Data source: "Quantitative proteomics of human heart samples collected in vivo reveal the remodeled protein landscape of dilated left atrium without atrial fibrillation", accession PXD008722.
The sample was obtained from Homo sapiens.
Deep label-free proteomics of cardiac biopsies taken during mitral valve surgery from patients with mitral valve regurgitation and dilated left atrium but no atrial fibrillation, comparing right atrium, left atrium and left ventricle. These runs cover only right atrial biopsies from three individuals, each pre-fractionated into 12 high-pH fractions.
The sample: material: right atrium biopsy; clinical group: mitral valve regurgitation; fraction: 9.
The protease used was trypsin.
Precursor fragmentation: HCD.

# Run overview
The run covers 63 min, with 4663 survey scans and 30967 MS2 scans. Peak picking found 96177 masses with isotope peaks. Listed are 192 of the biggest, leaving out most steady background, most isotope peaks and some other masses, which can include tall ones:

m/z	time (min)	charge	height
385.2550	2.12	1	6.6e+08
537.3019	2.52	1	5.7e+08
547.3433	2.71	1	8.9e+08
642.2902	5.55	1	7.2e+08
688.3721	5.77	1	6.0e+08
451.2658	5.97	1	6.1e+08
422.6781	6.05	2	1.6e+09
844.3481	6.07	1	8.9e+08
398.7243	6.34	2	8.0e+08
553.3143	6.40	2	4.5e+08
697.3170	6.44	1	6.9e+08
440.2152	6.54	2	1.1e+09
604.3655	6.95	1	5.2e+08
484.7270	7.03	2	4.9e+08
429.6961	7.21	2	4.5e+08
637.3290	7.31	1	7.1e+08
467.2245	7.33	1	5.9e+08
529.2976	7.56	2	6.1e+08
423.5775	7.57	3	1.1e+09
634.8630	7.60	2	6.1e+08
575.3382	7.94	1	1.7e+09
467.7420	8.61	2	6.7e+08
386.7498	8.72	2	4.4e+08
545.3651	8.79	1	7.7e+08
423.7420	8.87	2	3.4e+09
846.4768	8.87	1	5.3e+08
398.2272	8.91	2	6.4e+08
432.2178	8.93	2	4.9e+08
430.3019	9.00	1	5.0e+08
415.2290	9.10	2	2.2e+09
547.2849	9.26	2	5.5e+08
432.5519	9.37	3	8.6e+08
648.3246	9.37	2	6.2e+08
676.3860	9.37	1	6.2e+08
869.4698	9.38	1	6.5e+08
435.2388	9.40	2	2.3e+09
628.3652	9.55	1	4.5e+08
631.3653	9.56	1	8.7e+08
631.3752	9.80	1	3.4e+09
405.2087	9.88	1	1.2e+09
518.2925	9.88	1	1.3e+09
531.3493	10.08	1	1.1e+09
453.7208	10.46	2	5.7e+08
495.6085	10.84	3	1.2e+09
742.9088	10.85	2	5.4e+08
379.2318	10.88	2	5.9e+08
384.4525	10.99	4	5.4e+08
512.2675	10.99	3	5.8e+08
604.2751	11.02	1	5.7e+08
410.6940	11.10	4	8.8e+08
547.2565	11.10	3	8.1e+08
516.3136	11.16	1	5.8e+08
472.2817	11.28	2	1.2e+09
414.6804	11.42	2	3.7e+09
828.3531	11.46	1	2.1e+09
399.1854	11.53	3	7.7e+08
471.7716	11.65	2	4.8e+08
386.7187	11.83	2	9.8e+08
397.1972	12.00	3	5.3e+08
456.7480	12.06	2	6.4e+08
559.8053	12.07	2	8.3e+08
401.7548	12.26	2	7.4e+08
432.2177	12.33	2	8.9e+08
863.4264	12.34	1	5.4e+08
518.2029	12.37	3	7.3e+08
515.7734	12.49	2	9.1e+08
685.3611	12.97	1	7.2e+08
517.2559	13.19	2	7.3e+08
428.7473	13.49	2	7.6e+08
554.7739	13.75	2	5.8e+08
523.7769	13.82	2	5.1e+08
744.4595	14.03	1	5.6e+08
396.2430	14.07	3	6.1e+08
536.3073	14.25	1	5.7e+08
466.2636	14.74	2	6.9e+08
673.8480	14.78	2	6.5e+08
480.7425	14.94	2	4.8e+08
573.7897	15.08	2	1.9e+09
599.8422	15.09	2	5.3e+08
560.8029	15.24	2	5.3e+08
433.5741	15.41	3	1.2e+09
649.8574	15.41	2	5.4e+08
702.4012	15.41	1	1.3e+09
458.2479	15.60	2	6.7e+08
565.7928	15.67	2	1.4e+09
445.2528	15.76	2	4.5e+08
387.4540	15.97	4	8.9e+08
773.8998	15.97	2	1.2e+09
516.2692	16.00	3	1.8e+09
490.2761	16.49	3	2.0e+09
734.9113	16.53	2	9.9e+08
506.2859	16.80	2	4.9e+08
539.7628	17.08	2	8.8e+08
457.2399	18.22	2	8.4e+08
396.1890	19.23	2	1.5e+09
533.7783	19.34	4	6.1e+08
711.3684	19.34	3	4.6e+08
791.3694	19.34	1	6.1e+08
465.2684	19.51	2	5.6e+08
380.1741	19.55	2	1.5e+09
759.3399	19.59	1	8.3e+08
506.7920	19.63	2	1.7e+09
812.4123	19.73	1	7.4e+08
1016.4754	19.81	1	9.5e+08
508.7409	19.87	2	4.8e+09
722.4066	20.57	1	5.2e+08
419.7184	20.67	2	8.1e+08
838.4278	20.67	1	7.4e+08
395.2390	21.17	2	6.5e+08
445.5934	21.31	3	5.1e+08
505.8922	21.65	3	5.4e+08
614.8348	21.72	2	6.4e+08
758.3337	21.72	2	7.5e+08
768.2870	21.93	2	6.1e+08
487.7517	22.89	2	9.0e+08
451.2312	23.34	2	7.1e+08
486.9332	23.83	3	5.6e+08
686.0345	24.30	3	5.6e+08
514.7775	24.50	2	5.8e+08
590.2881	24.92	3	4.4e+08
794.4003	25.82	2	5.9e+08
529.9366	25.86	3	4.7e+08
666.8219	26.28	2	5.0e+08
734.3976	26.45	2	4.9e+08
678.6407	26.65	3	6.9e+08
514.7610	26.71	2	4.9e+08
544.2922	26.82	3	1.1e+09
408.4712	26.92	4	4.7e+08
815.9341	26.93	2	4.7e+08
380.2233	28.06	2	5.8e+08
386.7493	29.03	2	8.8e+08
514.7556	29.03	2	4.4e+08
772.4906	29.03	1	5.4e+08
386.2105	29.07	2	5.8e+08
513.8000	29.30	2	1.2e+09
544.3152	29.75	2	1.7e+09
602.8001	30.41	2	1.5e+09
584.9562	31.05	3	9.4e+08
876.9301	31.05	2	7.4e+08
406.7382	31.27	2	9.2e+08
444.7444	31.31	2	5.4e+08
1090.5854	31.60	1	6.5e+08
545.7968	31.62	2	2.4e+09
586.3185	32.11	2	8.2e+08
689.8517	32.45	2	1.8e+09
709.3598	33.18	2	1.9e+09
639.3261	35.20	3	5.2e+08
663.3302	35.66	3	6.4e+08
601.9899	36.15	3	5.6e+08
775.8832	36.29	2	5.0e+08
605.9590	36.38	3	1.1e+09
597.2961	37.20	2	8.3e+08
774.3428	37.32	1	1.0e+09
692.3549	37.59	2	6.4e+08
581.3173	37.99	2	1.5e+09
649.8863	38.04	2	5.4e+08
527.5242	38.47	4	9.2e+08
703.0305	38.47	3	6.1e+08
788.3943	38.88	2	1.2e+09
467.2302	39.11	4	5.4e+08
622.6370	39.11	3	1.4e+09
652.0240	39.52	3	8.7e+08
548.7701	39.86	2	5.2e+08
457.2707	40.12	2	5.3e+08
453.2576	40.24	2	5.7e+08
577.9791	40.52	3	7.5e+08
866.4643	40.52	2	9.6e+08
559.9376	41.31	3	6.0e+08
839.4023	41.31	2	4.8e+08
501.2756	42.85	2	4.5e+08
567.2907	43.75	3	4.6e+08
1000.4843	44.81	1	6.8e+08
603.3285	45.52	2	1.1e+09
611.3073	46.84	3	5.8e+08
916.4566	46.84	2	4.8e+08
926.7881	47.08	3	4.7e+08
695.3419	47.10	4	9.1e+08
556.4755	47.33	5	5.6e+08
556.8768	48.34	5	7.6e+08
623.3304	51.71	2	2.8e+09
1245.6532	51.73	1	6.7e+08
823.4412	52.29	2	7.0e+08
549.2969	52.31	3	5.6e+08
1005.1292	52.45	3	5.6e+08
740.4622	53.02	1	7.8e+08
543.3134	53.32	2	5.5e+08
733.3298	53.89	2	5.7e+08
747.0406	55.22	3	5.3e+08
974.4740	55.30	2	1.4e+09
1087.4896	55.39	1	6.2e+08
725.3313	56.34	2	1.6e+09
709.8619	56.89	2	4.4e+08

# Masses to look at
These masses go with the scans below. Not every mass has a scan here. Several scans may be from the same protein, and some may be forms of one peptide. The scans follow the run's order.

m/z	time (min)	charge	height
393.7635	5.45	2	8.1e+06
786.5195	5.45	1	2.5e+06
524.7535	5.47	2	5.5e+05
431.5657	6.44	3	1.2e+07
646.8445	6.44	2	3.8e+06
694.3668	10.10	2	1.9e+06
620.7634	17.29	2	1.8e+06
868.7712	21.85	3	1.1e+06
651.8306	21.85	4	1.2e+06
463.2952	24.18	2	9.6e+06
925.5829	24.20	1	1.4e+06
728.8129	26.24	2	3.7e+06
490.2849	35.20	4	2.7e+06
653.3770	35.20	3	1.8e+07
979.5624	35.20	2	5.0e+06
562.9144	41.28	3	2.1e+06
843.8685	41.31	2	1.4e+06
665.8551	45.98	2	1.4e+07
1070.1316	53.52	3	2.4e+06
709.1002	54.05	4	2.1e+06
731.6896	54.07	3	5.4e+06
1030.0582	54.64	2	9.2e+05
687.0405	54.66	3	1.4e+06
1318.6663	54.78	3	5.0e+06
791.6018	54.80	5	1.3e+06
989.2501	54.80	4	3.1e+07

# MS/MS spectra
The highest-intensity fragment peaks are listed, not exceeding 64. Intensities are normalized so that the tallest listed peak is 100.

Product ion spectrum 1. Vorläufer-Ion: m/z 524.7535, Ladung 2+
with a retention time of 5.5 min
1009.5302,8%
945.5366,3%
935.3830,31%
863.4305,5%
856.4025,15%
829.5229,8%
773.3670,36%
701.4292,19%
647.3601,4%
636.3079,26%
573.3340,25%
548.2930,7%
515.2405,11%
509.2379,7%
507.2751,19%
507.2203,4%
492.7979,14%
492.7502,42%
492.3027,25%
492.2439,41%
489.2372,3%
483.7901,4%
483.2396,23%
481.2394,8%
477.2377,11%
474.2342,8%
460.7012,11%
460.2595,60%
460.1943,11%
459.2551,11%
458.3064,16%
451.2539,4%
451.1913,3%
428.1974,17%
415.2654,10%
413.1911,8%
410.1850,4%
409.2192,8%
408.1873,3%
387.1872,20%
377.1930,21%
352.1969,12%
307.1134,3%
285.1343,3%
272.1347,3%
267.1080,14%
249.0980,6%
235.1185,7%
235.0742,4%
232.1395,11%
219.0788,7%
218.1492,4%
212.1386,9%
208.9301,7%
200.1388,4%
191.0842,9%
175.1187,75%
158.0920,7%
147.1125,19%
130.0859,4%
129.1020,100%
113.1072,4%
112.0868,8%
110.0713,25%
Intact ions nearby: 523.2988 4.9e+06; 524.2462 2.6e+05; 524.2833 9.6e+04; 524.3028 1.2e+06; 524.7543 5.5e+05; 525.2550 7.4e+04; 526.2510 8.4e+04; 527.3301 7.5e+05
Likeliest peptide: KM(ox)HFQEGR - secure
Protein: Cdc42-interacting protein 4 (TRIP10, Q15642)
Peak identities: 175.1187 y1, 232.1395 y2, 489.2372 y4, 636.3079 y5, 773.3670 y6, 387.1872 y6++, 460.7012 y7++, 413.1911 b3, 158.0920 y1-NH3, 856.4025 y7-CH4SO, 212.1386 b2-CH4SO, 492.7502 prec-CH4SO++, 110.0713 imm. H, 112.0868 imm. R-NH3

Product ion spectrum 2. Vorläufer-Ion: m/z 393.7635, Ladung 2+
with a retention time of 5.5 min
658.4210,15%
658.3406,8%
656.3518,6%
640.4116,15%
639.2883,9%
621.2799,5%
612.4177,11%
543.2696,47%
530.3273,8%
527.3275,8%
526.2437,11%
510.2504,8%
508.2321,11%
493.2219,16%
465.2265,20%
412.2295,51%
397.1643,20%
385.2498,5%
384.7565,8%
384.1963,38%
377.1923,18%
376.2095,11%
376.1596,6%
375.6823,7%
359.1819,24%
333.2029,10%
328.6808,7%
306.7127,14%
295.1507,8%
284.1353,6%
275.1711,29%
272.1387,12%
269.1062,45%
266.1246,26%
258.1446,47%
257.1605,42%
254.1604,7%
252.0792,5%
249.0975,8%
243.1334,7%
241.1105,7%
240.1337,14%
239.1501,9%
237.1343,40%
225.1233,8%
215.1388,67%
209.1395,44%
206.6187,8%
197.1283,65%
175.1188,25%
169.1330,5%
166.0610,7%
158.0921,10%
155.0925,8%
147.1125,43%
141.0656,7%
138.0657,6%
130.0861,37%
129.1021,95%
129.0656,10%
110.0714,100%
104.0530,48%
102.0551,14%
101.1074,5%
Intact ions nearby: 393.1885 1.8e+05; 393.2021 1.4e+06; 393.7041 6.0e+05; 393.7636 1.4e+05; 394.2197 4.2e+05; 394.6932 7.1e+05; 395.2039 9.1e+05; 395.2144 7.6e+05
Likeliest peptide: KKQAALK - probable
Protein: Dynein axonemal heavy chain 7 (DNAH7, Q8WXX0) (or a close relative)
Peak identities: 147.1125 y1, 530.3273 y5, 658.4210 y6, 385.2498 b3, 527.3275 b5, 640.4116 b6, 129.1021 y1-H2O, 130.0861 y1-NH3, 101.1074 a1, 612.4177 a6, 384.7565 prec-H2O++

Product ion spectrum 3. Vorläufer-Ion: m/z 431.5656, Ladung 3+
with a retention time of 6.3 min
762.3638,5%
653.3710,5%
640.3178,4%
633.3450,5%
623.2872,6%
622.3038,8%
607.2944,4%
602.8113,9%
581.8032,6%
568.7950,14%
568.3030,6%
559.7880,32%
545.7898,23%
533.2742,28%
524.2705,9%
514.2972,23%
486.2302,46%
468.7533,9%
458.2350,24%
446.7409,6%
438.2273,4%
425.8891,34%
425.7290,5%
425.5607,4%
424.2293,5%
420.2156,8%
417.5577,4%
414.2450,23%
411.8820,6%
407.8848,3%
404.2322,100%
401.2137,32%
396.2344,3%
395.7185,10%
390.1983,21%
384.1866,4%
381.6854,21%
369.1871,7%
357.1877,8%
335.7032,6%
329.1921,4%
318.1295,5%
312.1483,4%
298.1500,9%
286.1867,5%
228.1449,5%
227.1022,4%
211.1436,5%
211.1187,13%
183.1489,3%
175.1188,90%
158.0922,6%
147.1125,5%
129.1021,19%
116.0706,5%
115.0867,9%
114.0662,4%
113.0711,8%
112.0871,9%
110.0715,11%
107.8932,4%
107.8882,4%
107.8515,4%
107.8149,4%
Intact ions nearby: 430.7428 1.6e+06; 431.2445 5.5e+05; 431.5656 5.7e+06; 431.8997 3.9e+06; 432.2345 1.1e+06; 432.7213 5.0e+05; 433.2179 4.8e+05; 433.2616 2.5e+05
Likeliest peptide: AREEHRIPER - secure
Protein: Inter-alpha-trypsin inhibitor heavy chain H3 (ITIH3, Q06033)
Peak identities: 175.1188 y1, 401.2137 y3, 514.2972 y4, 335.7032 y5++, 404.2322 y6++, 468.7533 y7++, 533.2742 y8++, 407.8848 y9+++, 228.1449 b2, 357.1877 b3, 486.2302 b4, 623.2872 b5, 312.1483 b5++, 390.1983 b6++, 446.7409 b7++, 559.7880 b9++, 158.0922 y1-NH3, 384.1866 y3-NH3, 653.3710 y5-NH3, 395.7185 y6-NH3++, 524.2705 y8-H2O++, 602.8113 y9-NH3++, 211.1187 b2-NH3, 762.3638 b6-NH3, 381.6854 b6-NH3++, 438.2273 b7-NH3++, 329.1921 a3, 458.2350 a4, 425.5607 prec-H2O+++, 425.8891 prec-NH3+++, 183.1489 int(IP-CO), 211.1436 int(IP), 227.1022 int(PE), 110.0715 imm. H, 112.0871 imm. R-NH3

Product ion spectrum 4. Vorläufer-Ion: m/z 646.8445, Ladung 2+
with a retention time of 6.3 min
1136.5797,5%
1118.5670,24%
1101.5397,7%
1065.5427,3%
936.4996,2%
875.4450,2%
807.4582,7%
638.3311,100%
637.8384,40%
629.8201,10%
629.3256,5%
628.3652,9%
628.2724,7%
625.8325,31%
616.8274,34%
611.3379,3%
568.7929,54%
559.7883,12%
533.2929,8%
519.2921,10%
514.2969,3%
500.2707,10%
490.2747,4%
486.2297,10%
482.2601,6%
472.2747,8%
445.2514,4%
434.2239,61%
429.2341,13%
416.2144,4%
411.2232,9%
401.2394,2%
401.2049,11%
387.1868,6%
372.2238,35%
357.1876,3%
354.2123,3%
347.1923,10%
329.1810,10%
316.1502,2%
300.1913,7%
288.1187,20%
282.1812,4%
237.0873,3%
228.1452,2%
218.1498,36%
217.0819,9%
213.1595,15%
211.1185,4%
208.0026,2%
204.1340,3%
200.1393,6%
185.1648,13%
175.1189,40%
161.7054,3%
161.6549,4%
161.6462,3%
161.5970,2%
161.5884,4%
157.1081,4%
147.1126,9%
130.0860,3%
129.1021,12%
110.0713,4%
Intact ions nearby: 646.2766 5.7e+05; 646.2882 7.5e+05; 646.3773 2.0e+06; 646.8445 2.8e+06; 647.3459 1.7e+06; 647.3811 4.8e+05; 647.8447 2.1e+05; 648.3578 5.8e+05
The same neutral mass as scan 3, at another charge and at about the same time. The peaks in common include that scan's b2, b3, b4, b9++, y1 and y4.
Likeliest peptide: AREEHRIPER - secure
Protein: Inter-alpha-trypsin inhibitor heavy chain H3 (ITIH3, Q06033)
Peak identities: 175.1189 y1, 514.2969 y4, 807.4582 y6, 936.4996 y7, 1065.5427 y8, 228.1452 b2, 357.1876 b3, 486.2297 b4, 1118.5670 b9, 559.7883 b9++, 157.1081 y1-H2O, 211.1185 b2-NH3, 875.4450 b7-NH3, 1101.5397 b9-NH3, 637.8384 prec-H2O++, 638.3311 prec-NH3++, 110.0713 imm. H

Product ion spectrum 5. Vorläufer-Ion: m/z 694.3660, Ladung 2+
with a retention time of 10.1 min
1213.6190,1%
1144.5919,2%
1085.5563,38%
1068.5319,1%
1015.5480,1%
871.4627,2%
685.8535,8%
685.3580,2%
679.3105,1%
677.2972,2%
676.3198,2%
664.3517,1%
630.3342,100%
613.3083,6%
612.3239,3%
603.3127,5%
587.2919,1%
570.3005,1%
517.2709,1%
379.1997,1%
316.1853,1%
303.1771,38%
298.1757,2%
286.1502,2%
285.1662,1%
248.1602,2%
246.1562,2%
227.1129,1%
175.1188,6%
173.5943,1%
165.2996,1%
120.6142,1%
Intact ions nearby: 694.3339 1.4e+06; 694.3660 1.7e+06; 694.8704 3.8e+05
Likeliest peptide: SRELQKEVDQR - secure
Protein: Cdc42-interacting protein 4 (TRIP10, Q15642)
Peak identities: 175.1188 y1, 303.1771 y2, 517.2709 y4, 1015.5480 y8, 1144.5919 y9, 871.4627 b7, 1085.5563 b9, 1213.6190 b10, 285.1662 y2-H2O, 286.1502 y2-NH3, 227.1129 b2-NH3, 1068.5319 b9-NH3, 685.3580 prec-H2O++, 685.8535 prec-NH3++

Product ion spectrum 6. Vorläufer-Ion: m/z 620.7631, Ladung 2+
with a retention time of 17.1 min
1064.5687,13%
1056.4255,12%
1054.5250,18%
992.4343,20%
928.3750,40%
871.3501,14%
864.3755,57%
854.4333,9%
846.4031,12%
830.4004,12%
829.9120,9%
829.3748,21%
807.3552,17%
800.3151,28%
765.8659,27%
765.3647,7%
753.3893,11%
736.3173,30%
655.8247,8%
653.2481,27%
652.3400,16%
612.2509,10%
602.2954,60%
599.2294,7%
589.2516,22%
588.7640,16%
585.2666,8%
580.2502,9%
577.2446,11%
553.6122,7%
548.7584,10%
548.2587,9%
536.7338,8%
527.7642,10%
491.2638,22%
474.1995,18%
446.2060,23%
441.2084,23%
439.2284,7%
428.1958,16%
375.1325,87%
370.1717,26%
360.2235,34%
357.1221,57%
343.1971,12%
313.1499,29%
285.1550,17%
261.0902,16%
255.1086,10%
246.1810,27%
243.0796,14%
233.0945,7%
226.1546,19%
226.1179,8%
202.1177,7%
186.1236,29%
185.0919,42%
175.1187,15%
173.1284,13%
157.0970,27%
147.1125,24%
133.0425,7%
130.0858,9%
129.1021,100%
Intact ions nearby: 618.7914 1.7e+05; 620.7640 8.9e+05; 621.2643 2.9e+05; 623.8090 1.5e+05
Likeliest peptide: unknown

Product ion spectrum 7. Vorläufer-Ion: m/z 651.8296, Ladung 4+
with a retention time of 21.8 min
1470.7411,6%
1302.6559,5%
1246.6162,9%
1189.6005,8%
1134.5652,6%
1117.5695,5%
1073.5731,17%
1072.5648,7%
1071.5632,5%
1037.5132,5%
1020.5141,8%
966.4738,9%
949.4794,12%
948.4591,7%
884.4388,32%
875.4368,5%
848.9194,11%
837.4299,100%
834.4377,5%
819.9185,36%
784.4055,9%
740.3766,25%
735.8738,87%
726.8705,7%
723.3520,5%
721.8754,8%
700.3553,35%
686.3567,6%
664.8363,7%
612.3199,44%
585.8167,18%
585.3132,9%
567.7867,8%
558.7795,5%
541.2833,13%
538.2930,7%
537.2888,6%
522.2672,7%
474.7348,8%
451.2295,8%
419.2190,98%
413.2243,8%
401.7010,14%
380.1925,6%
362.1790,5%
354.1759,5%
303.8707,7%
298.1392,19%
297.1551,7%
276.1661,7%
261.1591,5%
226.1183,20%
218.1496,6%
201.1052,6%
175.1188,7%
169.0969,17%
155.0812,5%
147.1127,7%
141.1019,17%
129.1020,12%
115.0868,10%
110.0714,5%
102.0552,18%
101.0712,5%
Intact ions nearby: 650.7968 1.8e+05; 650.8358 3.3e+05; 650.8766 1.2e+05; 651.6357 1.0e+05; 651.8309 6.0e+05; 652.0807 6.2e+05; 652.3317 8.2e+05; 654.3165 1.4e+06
Likeliest peptide: APGPQAGPGPGVRDAAAPAEPQAQHTR - secure
Protein: Wolframin (WFS1, O76024)
Peak identities: 175.1188 y1, 276.1661 y2, 413.2243 y3, 541.2833 y4, 612.3199 y5, 740.3766 y6, 837.4299 y7, 419.2190 y7++, 966.4738 y8, 1037.5132 y9, 1134.5652 y10, 567.7867 y10++, 169.0969 b2, 226.1183 b3, 451.2295 b5, 522.2672 b6, 664.8363 b15++, 700.3553 b16++, 1470.7411 b17, 735.8738 b17++, 784.4055 b18++, 819.9185 b19++, 884.4388 b20++, 723.3520 y6-NH3, 362.1790 y6-NH3++, 948.4591 y8-H2O, 474.7348 y8-H2O++, 558.7795 y10-H2O++, 726.8705 b17-H2O++, 875.4368 b20-H2O++, 141.1019 a2, 1302.6559 prec++, 155.0812 int(PG), 297.1551 int(PQA), 298.1392 int(PAE), 354.1759 int(GPQA), 380.1925 int(PGPQ), 101.0712 imm. Q, 102.0552 imm. E, 110.0714 imm. H

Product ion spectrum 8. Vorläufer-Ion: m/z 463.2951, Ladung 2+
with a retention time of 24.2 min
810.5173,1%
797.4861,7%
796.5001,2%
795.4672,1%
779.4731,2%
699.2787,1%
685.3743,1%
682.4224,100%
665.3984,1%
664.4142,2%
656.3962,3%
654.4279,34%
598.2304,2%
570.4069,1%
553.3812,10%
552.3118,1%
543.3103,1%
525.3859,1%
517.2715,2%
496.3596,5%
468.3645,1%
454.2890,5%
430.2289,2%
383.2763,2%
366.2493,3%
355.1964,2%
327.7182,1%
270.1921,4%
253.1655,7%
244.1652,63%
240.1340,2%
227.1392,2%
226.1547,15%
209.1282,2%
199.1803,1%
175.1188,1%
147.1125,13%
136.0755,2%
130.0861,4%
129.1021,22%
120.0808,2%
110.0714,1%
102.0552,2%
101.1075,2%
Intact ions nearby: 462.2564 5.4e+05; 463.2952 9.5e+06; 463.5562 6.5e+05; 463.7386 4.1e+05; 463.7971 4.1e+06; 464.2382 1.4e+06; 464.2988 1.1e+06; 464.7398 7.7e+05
Likeliest peptide: IRILGEPK - secure
Protein: Protein-glutamine gamma-glutamyltransferase 2 (TGM2, P21980)
Peak identities: 147.1125 y1, 244.1652 y2, 430.2289 y4, 543.3103 y5, 656.3962 y6, 270.1921 b2, 383.2763 b3, 496.3596 b4, 553.3812 b5, 682.4224 b6, 779.4731 b7, 129.1021 y1-H2O, 130.0861 y1-NH3, 226.1547 y2-H2O, 227.1392 y2-NH3, 355.1964 y3-H2O, 795.4672 y7-NH3, 253.1655 b2-NH3, 366.2493 b3-NH3, 664.4142 b6-H2O, 665.3984 b6-NH3, 468.3645 a4, 525.3859 a5, 654.4279 a6, 454.2890 prec-H2O++, 101.1075 imm. K, 102.0552 imm. E

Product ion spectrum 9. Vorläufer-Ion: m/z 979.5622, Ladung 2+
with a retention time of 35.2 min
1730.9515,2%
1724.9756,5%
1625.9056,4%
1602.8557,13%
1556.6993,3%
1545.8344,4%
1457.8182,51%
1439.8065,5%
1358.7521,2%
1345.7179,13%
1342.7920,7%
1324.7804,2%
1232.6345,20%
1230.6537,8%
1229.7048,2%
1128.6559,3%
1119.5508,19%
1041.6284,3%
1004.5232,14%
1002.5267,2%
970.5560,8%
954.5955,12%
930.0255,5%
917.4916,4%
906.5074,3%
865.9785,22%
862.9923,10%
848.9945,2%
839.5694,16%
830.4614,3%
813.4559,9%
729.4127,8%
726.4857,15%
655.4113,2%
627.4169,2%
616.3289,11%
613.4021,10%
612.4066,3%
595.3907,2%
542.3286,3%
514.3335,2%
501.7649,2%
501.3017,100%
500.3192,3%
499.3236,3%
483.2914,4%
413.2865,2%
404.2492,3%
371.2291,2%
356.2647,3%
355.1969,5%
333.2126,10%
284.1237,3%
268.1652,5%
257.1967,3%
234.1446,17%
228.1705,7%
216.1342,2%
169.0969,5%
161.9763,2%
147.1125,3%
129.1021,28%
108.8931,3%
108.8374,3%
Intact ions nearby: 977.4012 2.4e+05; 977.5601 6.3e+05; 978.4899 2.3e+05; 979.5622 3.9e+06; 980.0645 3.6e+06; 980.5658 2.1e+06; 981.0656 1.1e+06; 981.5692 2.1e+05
Likeliest peptide: VKKGSLLIDSSTIDPAVSK - secure
Protein: 3-hydroxyisobutyrate dehydrogenase, mitochondrial (HIBADH, P31937)
Peak identities: 147.1125 y1, 234.1446 y2, 333.2126 y3, 404.2492 y4, 501.3017 y5, 616.3289 y6, 729.4127 y7, 830.4614 y8, 917.4916 y9, 1004.5232 y10, 1119.5508 y11, 1232.6345 y12, 1345.7179 y13, 1545.8344 y15, 1602.8557 y16, 1730.9515 y17, 865.9785 y17++, 930.0255 y18++, 228.1705 b2, 356.2647 b3, 413.2865 b4, 500.3192 b5, 613.4021 b6, 726.4857 b7, 839.5694 b8, 954.5955 b9, 1041.6284 b10, 1128.6559 b11, 1229.7048 b12, 1342.7920 b13, 1457.8182 b14, 1625.9056 b16, 813.4559 b16++, 1724.9756 b17, 862.9923 b17++, 906.5074 b18++, 129.1021 y1-H2O, 216.1342 y2-H2O, 483.2914 b5-NH3, 595.3907 b6-H2O, 1324.7804 b13-H2O, 1439.8065 b14-H2O, 970.5560 prec-H2O++, 169.0969 int(PA), 257.1967 int(KK), 268.1652 int(PAV), 284.1237 int(DPA), 355.1969 int(PAVS), 371.2291 int(GSLL)

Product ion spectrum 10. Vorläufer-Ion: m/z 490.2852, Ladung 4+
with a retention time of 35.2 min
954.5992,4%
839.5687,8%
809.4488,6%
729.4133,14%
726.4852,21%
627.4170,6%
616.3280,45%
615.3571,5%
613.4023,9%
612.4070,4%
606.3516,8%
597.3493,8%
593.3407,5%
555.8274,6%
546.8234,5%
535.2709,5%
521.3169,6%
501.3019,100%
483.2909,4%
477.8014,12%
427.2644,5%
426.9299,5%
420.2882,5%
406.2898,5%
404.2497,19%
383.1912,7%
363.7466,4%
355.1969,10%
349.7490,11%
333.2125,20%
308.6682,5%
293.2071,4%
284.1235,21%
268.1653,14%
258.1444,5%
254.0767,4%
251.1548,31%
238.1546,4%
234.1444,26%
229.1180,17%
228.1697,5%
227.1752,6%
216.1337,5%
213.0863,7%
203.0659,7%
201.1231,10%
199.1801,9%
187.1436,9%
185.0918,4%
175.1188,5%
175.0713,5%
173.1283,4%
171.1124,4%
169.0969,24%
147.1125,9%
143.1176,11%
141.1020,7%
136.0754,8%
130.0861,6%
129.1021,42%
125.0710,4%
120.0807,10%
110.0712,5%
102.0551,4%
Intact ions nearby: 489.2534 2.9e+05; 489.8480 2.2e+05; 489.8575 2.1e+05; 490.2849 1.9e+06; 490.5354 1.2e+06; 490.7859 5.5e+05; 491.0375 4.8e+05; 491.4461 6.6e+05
The same neutral mass as scan 9, at another charge and at about the same time. Recurring here: scan 9's b9, y1, y2, y3, y4, y5, y6 and y7.
Likeliest peptide: VKKGSLLIDSSTIDPAVSK - secure
Protein: 3-hydroxyisobutyrate dehydrogenase, mitochondrial (HIBADH, P31937)
Peak identities: 147.1125 y1, 234.1444 y2, 333.2125 y3, 404.2497 y4, 501.3019 y5, 251.1548 y5++, 616.3280 y6, 308.6682 y6++, 729.4133 y7, 228.1697 b2, 613.4023 b6, 726.4852 b7, 363.7466 b7++, 839.5687 b8, 420.2882 b8++, 954.5992 b9, 477.8014 b9++, 521.3169 b10++, 615.3571 b12++, 129.1021 y1-H2O, 130.0861 y1-NH3, 216.1337 y2-H2O, 483.2909 b5-NH3, 555.8274 b11-H2O++, 606.3516 b12-H2O++, 141.1020 int(PA-CO), 143.1176 int(AV-CO), 169.0969 int(PA), 171.1124 int(AV), 173.1283 int(SL-CO), 175.0713 int(SS), 185.0918 int(DP-CO), 199.1801 int(LL-CO), 201.1231 int(SL), 203.0659 int(DS), 213.0863 int(DP), 227.1752 int(LL), 229.1180 int(ID), 258.1444 int(GSL), 268.1653 int(PAV), 284.1235 int(DPA), 355.1969 int(PAVS), 383.1912 int(DPAV)

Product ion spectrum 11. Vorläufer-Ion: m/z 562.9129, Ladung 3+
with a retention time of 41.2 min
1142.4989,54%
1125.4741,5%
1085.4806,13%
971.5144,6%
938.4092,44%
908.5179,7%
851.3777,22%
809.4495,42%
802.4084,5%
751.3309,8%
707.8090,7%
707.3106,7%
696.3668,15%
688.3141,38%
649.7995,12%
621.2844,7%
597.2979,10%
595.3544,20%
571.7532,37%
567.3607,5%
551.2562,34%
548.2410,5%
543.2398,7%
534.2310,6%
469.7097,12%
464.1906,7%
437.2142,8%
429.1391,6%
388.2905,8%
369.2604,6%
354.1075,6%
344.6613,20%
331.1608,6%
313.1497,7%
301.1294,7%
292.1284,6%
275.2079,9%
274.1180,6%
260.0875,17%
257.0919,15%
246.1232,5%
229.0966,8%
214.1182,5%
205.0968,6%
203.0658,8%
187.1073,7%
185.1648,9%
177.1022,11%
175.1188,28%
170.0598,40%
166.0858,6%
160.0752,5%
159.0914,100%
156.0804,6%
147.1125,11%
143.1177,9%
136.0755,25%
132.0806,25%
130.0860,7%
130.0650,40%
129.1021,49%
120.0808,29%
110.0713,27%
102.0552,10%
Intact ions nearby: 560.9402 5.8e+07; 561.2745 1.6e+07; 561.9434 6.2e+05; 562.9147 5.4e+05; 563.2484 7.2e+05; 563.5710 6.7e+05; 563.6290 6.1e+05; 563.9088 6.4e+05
Likeliest peptide: WSDGVGFSYHNFDR - secure
Protein: C-type mannose receptor 2 (MRC2, Q9UBG0)
Peak identities: 175.1188 y1, 437.2142 y3, 551.2562 y4, 688.3141 y5, 344.6613 y5++, 851.3777 y6, 938.4092 y7, 469.7097 y7++, 1085.4806 y8, 543.2398 y8++, 1142.4989 y9, 571.7532 y9++, 621.2844 y10++, 649.7995 y11++, 707.3106 y12++, 274.1180 b2, 534.2310 y4-NH3, 1125.4741 y9-NH3, 246.1232 a2, 177.1022 int(GF-CO), 203.0658 int(SD), 205.0968 int(GF), 214.1182 int(GVG), 260.0875 int(SDG), 292.1284 int(GFS), 301.1294 int(YH), 110.0713 imm. H, 120.0808 imm. F, 136.0755 imm. Y, 159.0914 imm. W, 707.8090 y12++ 13C

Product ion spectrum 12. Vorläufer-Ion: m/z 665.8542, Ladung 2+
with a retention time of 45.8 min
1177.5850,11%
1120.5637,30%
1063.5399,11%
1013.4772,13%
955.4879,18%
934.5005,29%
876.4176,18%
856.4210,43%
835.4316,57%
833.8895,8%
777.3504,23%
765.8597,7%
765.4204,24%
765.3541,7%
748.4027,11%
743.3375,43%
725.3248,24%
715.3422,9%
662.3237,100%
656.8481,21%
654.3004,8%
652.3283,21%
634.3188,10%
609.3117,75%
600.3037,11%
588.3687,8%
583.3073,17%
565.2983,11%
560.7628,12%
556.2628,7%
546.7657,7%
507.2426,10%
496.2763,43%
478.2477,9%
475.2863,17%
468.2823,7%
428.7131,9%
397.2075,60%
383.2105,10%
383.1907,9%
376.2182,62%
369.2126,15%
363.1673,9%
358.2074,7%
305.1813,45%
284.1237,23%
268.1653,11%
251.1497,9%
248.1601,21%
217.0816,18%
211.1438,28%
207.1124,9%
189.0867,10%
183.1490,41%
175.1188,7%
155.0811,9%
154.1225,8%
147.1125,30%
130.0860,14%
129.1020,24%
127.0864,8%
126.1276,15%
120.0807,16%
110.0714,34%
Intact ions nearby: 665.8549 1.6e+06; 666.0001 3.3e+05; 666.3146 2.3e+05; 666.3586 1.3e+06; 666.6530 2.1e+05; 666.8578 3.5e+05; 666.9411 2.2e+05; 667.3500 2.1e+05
Likeliest peptide: LPGELSNMTQLK - probable
Protein: Leucine-rich repeat and death domain-containing protein 1 (LRRD1, A4D1F6)
Peak identities: 147.1125 y1, 934.5005 y8, 1063.5399 y9, 1120.5637 y10, 609.3117 y11++, 211.1438 b2, 268.1653 b3, 397.2075 b4, 129.1020 y1-H2O, 130.0860 y1-NH3, 600.3037 y11-H2O++, 183.1490 a2, 369.2126 a4, 656.8481 prec-H2O++, 284.1237 int(PGE)

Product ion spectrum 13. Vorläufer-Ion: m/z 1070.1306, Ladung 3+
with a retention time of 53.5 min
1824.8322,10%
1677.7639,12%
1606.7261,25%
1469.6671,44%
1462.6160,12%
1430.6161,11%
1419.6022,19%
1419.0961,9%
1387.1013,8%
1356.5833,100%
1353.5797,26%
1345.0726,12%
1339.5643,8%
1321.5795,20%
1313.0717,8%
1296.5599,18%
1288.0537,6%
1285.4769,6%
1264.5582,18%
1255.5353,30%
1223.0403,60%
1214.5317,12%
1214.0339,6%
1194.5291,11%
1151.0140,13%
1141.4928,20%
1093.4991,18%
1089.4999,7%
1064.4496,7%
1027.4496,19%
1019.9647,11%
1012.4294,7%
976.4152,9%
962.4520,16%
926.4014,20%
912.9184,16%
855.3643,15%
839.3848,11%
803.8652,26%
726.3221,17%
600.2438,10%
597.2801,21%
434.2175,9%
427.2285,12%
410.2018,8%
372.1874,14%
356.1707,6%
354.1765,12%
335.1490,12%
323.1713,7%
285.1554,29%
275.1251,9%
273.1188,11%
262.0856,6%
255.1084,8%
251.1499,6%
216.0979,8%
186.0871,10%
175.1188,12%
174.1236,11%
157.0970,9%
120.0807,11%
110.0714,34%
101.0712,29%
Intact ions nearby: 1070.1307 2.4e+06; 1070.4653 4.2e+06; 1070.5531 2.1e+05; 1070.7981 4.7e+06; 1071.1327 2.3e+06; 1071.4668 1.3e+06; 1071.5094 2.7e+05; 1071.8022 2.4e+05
Likeliest peptide: VGQSMNM(ox)GSDFDVFAHITNNTAEEYVC(cam)R - secure
Protein: Protein-glutamine gamma-glutamyltransferase 2 (TGM2, P21980)
Peak identities: 175.1188 y1, 335.1490 y2, 434.2175 y3, 597.2801 y4, 726.3221 y5, 855.3643 y6, 926.4014 y7, 1027.4496 y8, 1141.4928 y9, 1255.5353 y10, 1356.5833 y11, 1469.6671 y12, 1606.7261 y13, 803.8652 y13++, 1677.7639 y14, 839.3848 y14++, 1824.8322 y15, 912.9184 y15++, 962.4520 y16++, 1019.9647 y17++, 1093.4991 y18++, 1151.0140 y19++, 1194.5291 y20++, 1223.0403 y21++, 1296.5599 y22++, 1353.5797 y23++, 1419.0961 y24++, 1462.6160 y25++, 157.0970 b2, 285.1554 b3, 372.1874 b4, 1285.4769 b12, 1339.5643 y11-NH3, 1214.0339 y21-H2O++, 1214.5317 y21-NH3++, 1264.5582 y22-CH4SO++, 1288.0537 y22-NH3++, 1321.5795 y23-CH4SO++, 1345.0726 y23-NH3++, 1387.1013 y24-CH4SO++, 1430.6161 y25-CH4SO++, 354.1765 b4-H2O, 600.2438 b6-NH3, 1064.4496 prec-NH3+++, 186.0871 int(GQ), 216.0979 int(QS), 251.1499 int(HI), 255.1084 int(GQS-H2O), 262.0856 int(NM(ox)), 273.1188 int(GQS), 356.1707 int(FAH), 101.0712 imm. Q, 110.0714 imm. H, 120.0807 imm. F, 1419.6022 y24++ 13C

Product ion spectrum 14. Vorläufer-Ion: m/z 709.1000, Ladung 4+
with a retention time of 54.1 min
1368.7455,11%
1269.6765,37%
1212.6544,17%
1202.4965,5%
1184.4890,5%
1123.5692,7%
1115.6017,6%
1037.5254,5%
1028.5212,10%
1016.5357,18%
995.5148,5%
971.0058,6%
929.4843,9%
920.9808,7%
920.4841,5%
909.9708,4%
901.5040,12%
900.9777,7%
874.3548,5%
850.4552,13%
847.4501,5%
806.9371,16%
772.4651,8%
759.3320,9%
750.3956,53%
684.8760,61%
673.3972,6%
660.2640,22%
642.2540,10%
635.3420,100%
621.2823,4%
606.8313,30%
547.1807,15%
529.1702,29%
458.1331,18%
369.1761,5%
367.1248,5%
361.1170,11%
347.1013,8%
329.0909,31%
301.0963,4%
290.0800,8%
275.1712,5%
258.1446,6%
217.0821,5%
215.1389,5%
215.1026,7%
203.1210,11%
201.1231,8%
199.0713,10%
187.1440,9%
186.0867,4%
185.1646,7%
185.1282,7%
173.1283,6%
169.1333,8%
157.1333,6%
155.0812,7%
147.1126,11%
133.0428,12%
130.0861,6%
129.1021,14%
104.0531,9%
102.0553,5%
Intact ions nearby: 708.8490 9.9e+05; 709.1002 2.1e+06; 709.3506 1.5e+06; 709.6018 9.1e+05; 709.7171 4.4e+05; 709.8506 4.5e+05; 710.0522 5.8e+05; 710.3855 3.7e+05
Likeliest peptide: EGC(cam)EAIVDTGTSLMVGPVDEVRELQK at M+1 - secure
Protein: Cathepsin D (CTSD, P07339)
Peak identities: 147.1126 y1, 275.1712 y2, 673.3972 y5, 772.4651 y6, 901.5040 y7, 1016.5357 y8, 1115.6017 y9, 1212.6544 y10, 606.8313 y10++, 1269.6765 y11, 635.3420 y11++, 1368.7455 y12, 684.8760 y12++, 750.3956 y13++, 806.9371 y14++, 850.4552 y15++, 900.9777 y16++, 929.4843 y17++, 1037.5254 y19++, 347.1013 b3, 547.1807 b5, 660.2640 b6, 759.3320 b7, 874.3548 b8, 129.1021 y1-H2O, 130.0861 y1-NH3, 258.1446 y2-NH3, 920.4841 y17-H2O++, 920.9808 y17-NH3++, 971.0058 y18-H2O++, 1028.5212 y19-H2O++, 329.0909 b3-H2O, 458.1331 b4-H2O, 529.1702 b5-H2O, 642.2540 b6-H2O, 1202.4965 b12-H2O, 102.0553 a1, 155.0812 int(GP), 157.1333 int(AI-CO), 173.1283 int(SL-CO), 185.1282 int(AI), 199.0713 int(DT-H2O), 201.1231 int(SL), 215.1026 int(VD), 217.0821 int(DT), 290.0800 int(C(cam)E), 361.1170 int(C(cam)EA), 369.1761 int(GPVD), 104.0531 imm. M, 133.0428 imm. C(cam)

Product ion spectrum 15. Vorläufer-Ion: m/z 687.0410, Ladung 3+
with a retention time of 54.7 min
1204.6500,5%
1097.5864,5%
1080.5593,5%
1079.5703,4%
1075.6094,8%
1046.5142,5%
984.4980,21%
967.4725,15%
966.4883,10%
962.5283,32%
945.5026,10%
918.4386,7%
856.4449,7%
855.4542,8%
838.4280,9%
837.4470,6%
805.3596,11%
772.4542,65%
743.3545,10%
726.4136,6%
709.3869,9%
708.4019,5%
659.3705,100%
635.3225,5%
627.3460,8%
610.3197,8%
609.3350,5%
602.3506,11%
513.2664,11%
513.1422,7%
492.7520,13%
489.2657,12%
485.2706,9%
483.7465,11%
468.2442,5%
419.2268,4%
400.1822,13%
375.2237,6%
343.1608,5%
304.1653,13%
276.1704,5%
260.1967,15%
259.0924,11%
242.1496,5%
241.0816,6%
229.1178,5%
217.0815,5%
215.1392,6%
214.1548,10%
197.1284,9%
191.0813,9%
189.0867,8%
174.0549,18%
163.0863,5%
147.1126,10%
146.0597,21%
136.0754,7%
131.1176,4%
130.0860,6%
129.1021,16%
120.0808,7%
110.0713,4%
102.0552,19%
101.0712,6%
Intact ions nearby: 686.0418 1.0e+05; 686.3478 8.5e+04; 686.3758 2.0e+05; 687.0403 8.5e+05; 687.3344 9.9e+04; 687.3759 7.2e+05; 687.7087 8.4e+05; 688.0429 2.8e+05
Likeliest peptide: QIKQEVEELW(kyn)IGLNDLK - probable
Protein: C-type mannose receptor 2 (MRC2, Q9UBG0)
Peak identities: 147.1126 y1, 260.1967 y2, 375.2237 y3, 489.2657 y4, 602.3506 y5, 659.3705 y6, 772.4542 y7, 962.5283 y8, 1075.6094 y9, 1204.6500 y10, 242.1496 b2, 627.3460 b5, 726.4136 b6, 855.4542 b7, 984.4980 b8, 492.7520 b8++, 1097.5864 b9, 129.1021 y1-H2O, 130.0860 y1-NH3, 945.5026 y8-NH3, 609.3350 b5-H2O, 610.3197 b5-NH3, 708.4019 b6-H2O, 709.3869 b6-NH3, 837.4470 b7-H2O, 838.4280 b7-NH3, 419.2268 b7-H2O++, 966.4883 b8-H2O, 967.4725 b8-NH3, 483.7465 b8-H2O++, 1079.5703 b9-H2O, 1080.5593 b9-NH3, 635.3225 b10-H2O++, 101.0712 a1, 214.1548 a2, 229.1178 int(EV), 241.0816 int(EE-H2O), 259.0924 int(EE), 276.1704 int(LW(kyn)-CO), 304.1653 int(LW(kyn)), 343.1608 int(LND), 400.1822 int(GLND), 485.2706 int(KQEV), 102.0552 imm. E

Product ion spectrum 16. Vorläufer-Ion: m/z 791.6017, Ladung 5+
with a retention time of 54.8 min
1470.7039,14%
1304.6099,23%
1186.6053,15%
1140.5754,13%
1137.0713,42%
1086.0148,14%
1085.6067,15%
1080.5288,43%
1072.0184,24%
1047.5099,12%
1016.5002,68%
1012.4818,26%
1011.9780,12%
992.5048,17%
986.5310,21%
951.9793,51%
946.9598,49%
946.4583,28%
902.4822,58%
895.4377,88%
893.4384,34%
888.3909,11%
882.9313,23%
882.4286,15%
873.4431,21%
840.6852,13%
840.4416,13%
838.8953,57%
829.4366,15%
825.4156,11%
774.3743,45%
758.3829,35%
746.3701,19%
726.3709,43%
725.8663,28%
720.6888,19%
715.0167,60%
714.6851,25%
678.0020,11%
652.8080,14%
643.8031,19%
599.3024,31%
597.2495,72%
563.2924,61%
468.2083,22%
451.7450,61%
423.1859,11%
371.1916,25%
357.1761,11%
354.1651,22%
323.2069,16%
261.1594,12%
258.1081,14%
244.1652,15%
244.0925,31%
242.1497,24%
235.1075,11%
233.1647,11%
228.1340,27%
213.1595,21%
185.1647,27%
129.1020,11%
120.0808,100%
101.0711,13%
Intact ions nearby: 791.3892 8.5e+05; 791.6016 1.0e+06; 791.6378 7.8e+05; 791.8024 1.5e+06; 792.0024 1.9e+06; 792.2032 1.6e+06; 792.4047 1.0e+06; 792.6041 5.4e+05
Likeliest peptide: (pyro)-QELNEPPKQSTSFLVLQEILESEEKGDPNKPSGFR - probable
Protein: PDZ and LIM domain protein 1 (PDLIM1, O00151)
Peak identities: 563.2924 y5, 902.4822 y8, 451.7450 y8++, 774.3743 y14++, 838.8953 y15++, 895.4377 y16++, 951.9793 y17++, 1016.5002 y18++, 678.0020 y18+++, 1080.5288 y19++, 720.6888 y19+++, 1137.0713 y20++, 758.3829 y20+++, 1186.6053 y21++, 354.1651 b3, 468.2083 b4, 597.2495 b5, 1047.5099 b9, 1072.0184 y19-NH3++, 1304.6099 b12-H2O, 652.8080 b12-H2O++, 185.1647 int(LV-CO), 213.1595 int(LV), 228.1340 int(LN), 233.1647 int(FL-CO), 235.1075 int(SF), 242.1497 int(LQ), 244.0925 int(NE), 258.1081 int(QE), 261.1594 int(FL), 323.2069 int(PPK), 357.1761 int(ELN), 371.1916 int(LQE), 423.1859 int(STSF), 101.0711 imm. Q, 120.0808 imm. F

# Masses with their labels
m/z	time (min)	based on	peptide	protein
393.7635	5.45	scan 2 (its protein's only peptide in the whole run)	KKQAALK	DNAH7 (or a close relative) (rests on one peptide)
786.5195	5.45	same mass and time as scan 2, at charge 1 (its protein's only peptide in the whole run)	KKQAALK	DNAH7 (or a close relative) (rests on one peptide)
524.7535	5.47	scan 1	KM(ox)HFQEGR	TRIP10
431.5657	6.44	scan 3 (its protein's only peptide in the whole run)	AREEHRIPER	ITIH3 (rests on one peptide)
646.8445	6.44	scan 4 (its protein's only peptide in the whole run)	AREEHRIPER	ITIH3 (rests on one peptide)
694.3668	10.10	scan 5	SRELQKEVDQR	TRIP10
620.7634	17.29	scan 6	unknown	-
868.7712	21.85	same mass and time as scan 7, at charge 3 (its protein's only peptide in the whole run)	APGPQAGPGPGVRDAAAPAEPQAQHTR	WFS1 (rests on one peptide)
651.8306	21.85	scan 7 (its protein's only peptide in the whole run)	APGPQAGPGPGVRDAAAPAEPQAQHTR	WFS1 (rests on one peptide)
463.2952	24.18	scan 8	IRILGEPK	TGM2
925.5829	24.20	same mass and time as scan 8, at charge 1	IRILGEPK	TGM2
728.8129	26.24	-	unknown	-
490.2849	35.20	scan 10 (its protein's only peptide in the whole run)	VKKGSLLIDSSTIDPAVSK	HIBADH (rests on one peptide)
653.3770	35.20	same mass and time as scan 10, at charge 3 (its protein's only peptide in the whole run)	VKKGSLLIDSSTIDPAVSK	HIBADH (rests on one peptide)
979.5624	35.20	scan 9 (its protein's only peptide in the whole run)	VKKGSLLIDSSTIDPAVSK	HIBADH (rests on one peptide)
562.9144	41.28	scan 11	WSDGVGFSYHNFDR	MRC2
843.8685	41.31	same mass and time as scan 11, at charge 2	WSDGVGFSYHNFDR	MRC2
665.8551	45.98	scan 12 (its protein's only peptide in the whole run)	LPGELSNMTQLK	LRRD1 (rests on one peptide)
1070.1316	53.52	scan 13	VGQSMNM(ox)GSDFDVFAHITNNTAEEYVC(cam)R	TGM2
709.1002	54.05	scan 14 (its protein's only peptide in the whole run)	EGC(cam)EAIVDTGTSLMVGPVDEVRELQK at M+1	CTSD (rests on one peptide)
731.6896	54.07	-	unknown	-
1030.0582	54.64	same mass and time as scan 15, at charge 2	QIKQEVEELW(kyn)IGLNDLK	MRC2
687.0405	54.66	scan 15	QIKQEVEELW(kyn)IGLNDLK	MRC2
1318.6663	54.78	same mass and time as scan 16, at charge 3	(pyro)-QELNEPPKQSTSFLVLQEILESEEKGDPNKPSGFR	PDLIM1
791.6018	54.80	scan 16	(pyro)-QELNEPPKQSTSFLVLQEILESEEKGDPNKPSGFR	PDLIM1
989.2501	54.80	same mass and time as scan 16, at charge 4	(pyro)-QELNEPPKQSTSFLVLQEILESEEKGDPNKPSGFR	PDLIM1

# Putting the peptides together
- Scans 1 and 5: 2 peptides of Cdc42-interacting protein 4 (TRIP10, Q15642). These scans cover residues 114-121 and 411-421 of its 601 residues.
- Scans 8 and 13: 2 peptides of Protein-glutamine gamma-glutamyltransferase 2 (TGM2, P21980). These scans cover residues 479-506 and 591-598 of its 687 residues.
- Scans 11 and 15: 2 peptides of C-type mannose receptor 2 (MRC2, Q9UBG0). These scans cover residues 432-448 and 761-774 of its 1479 residues.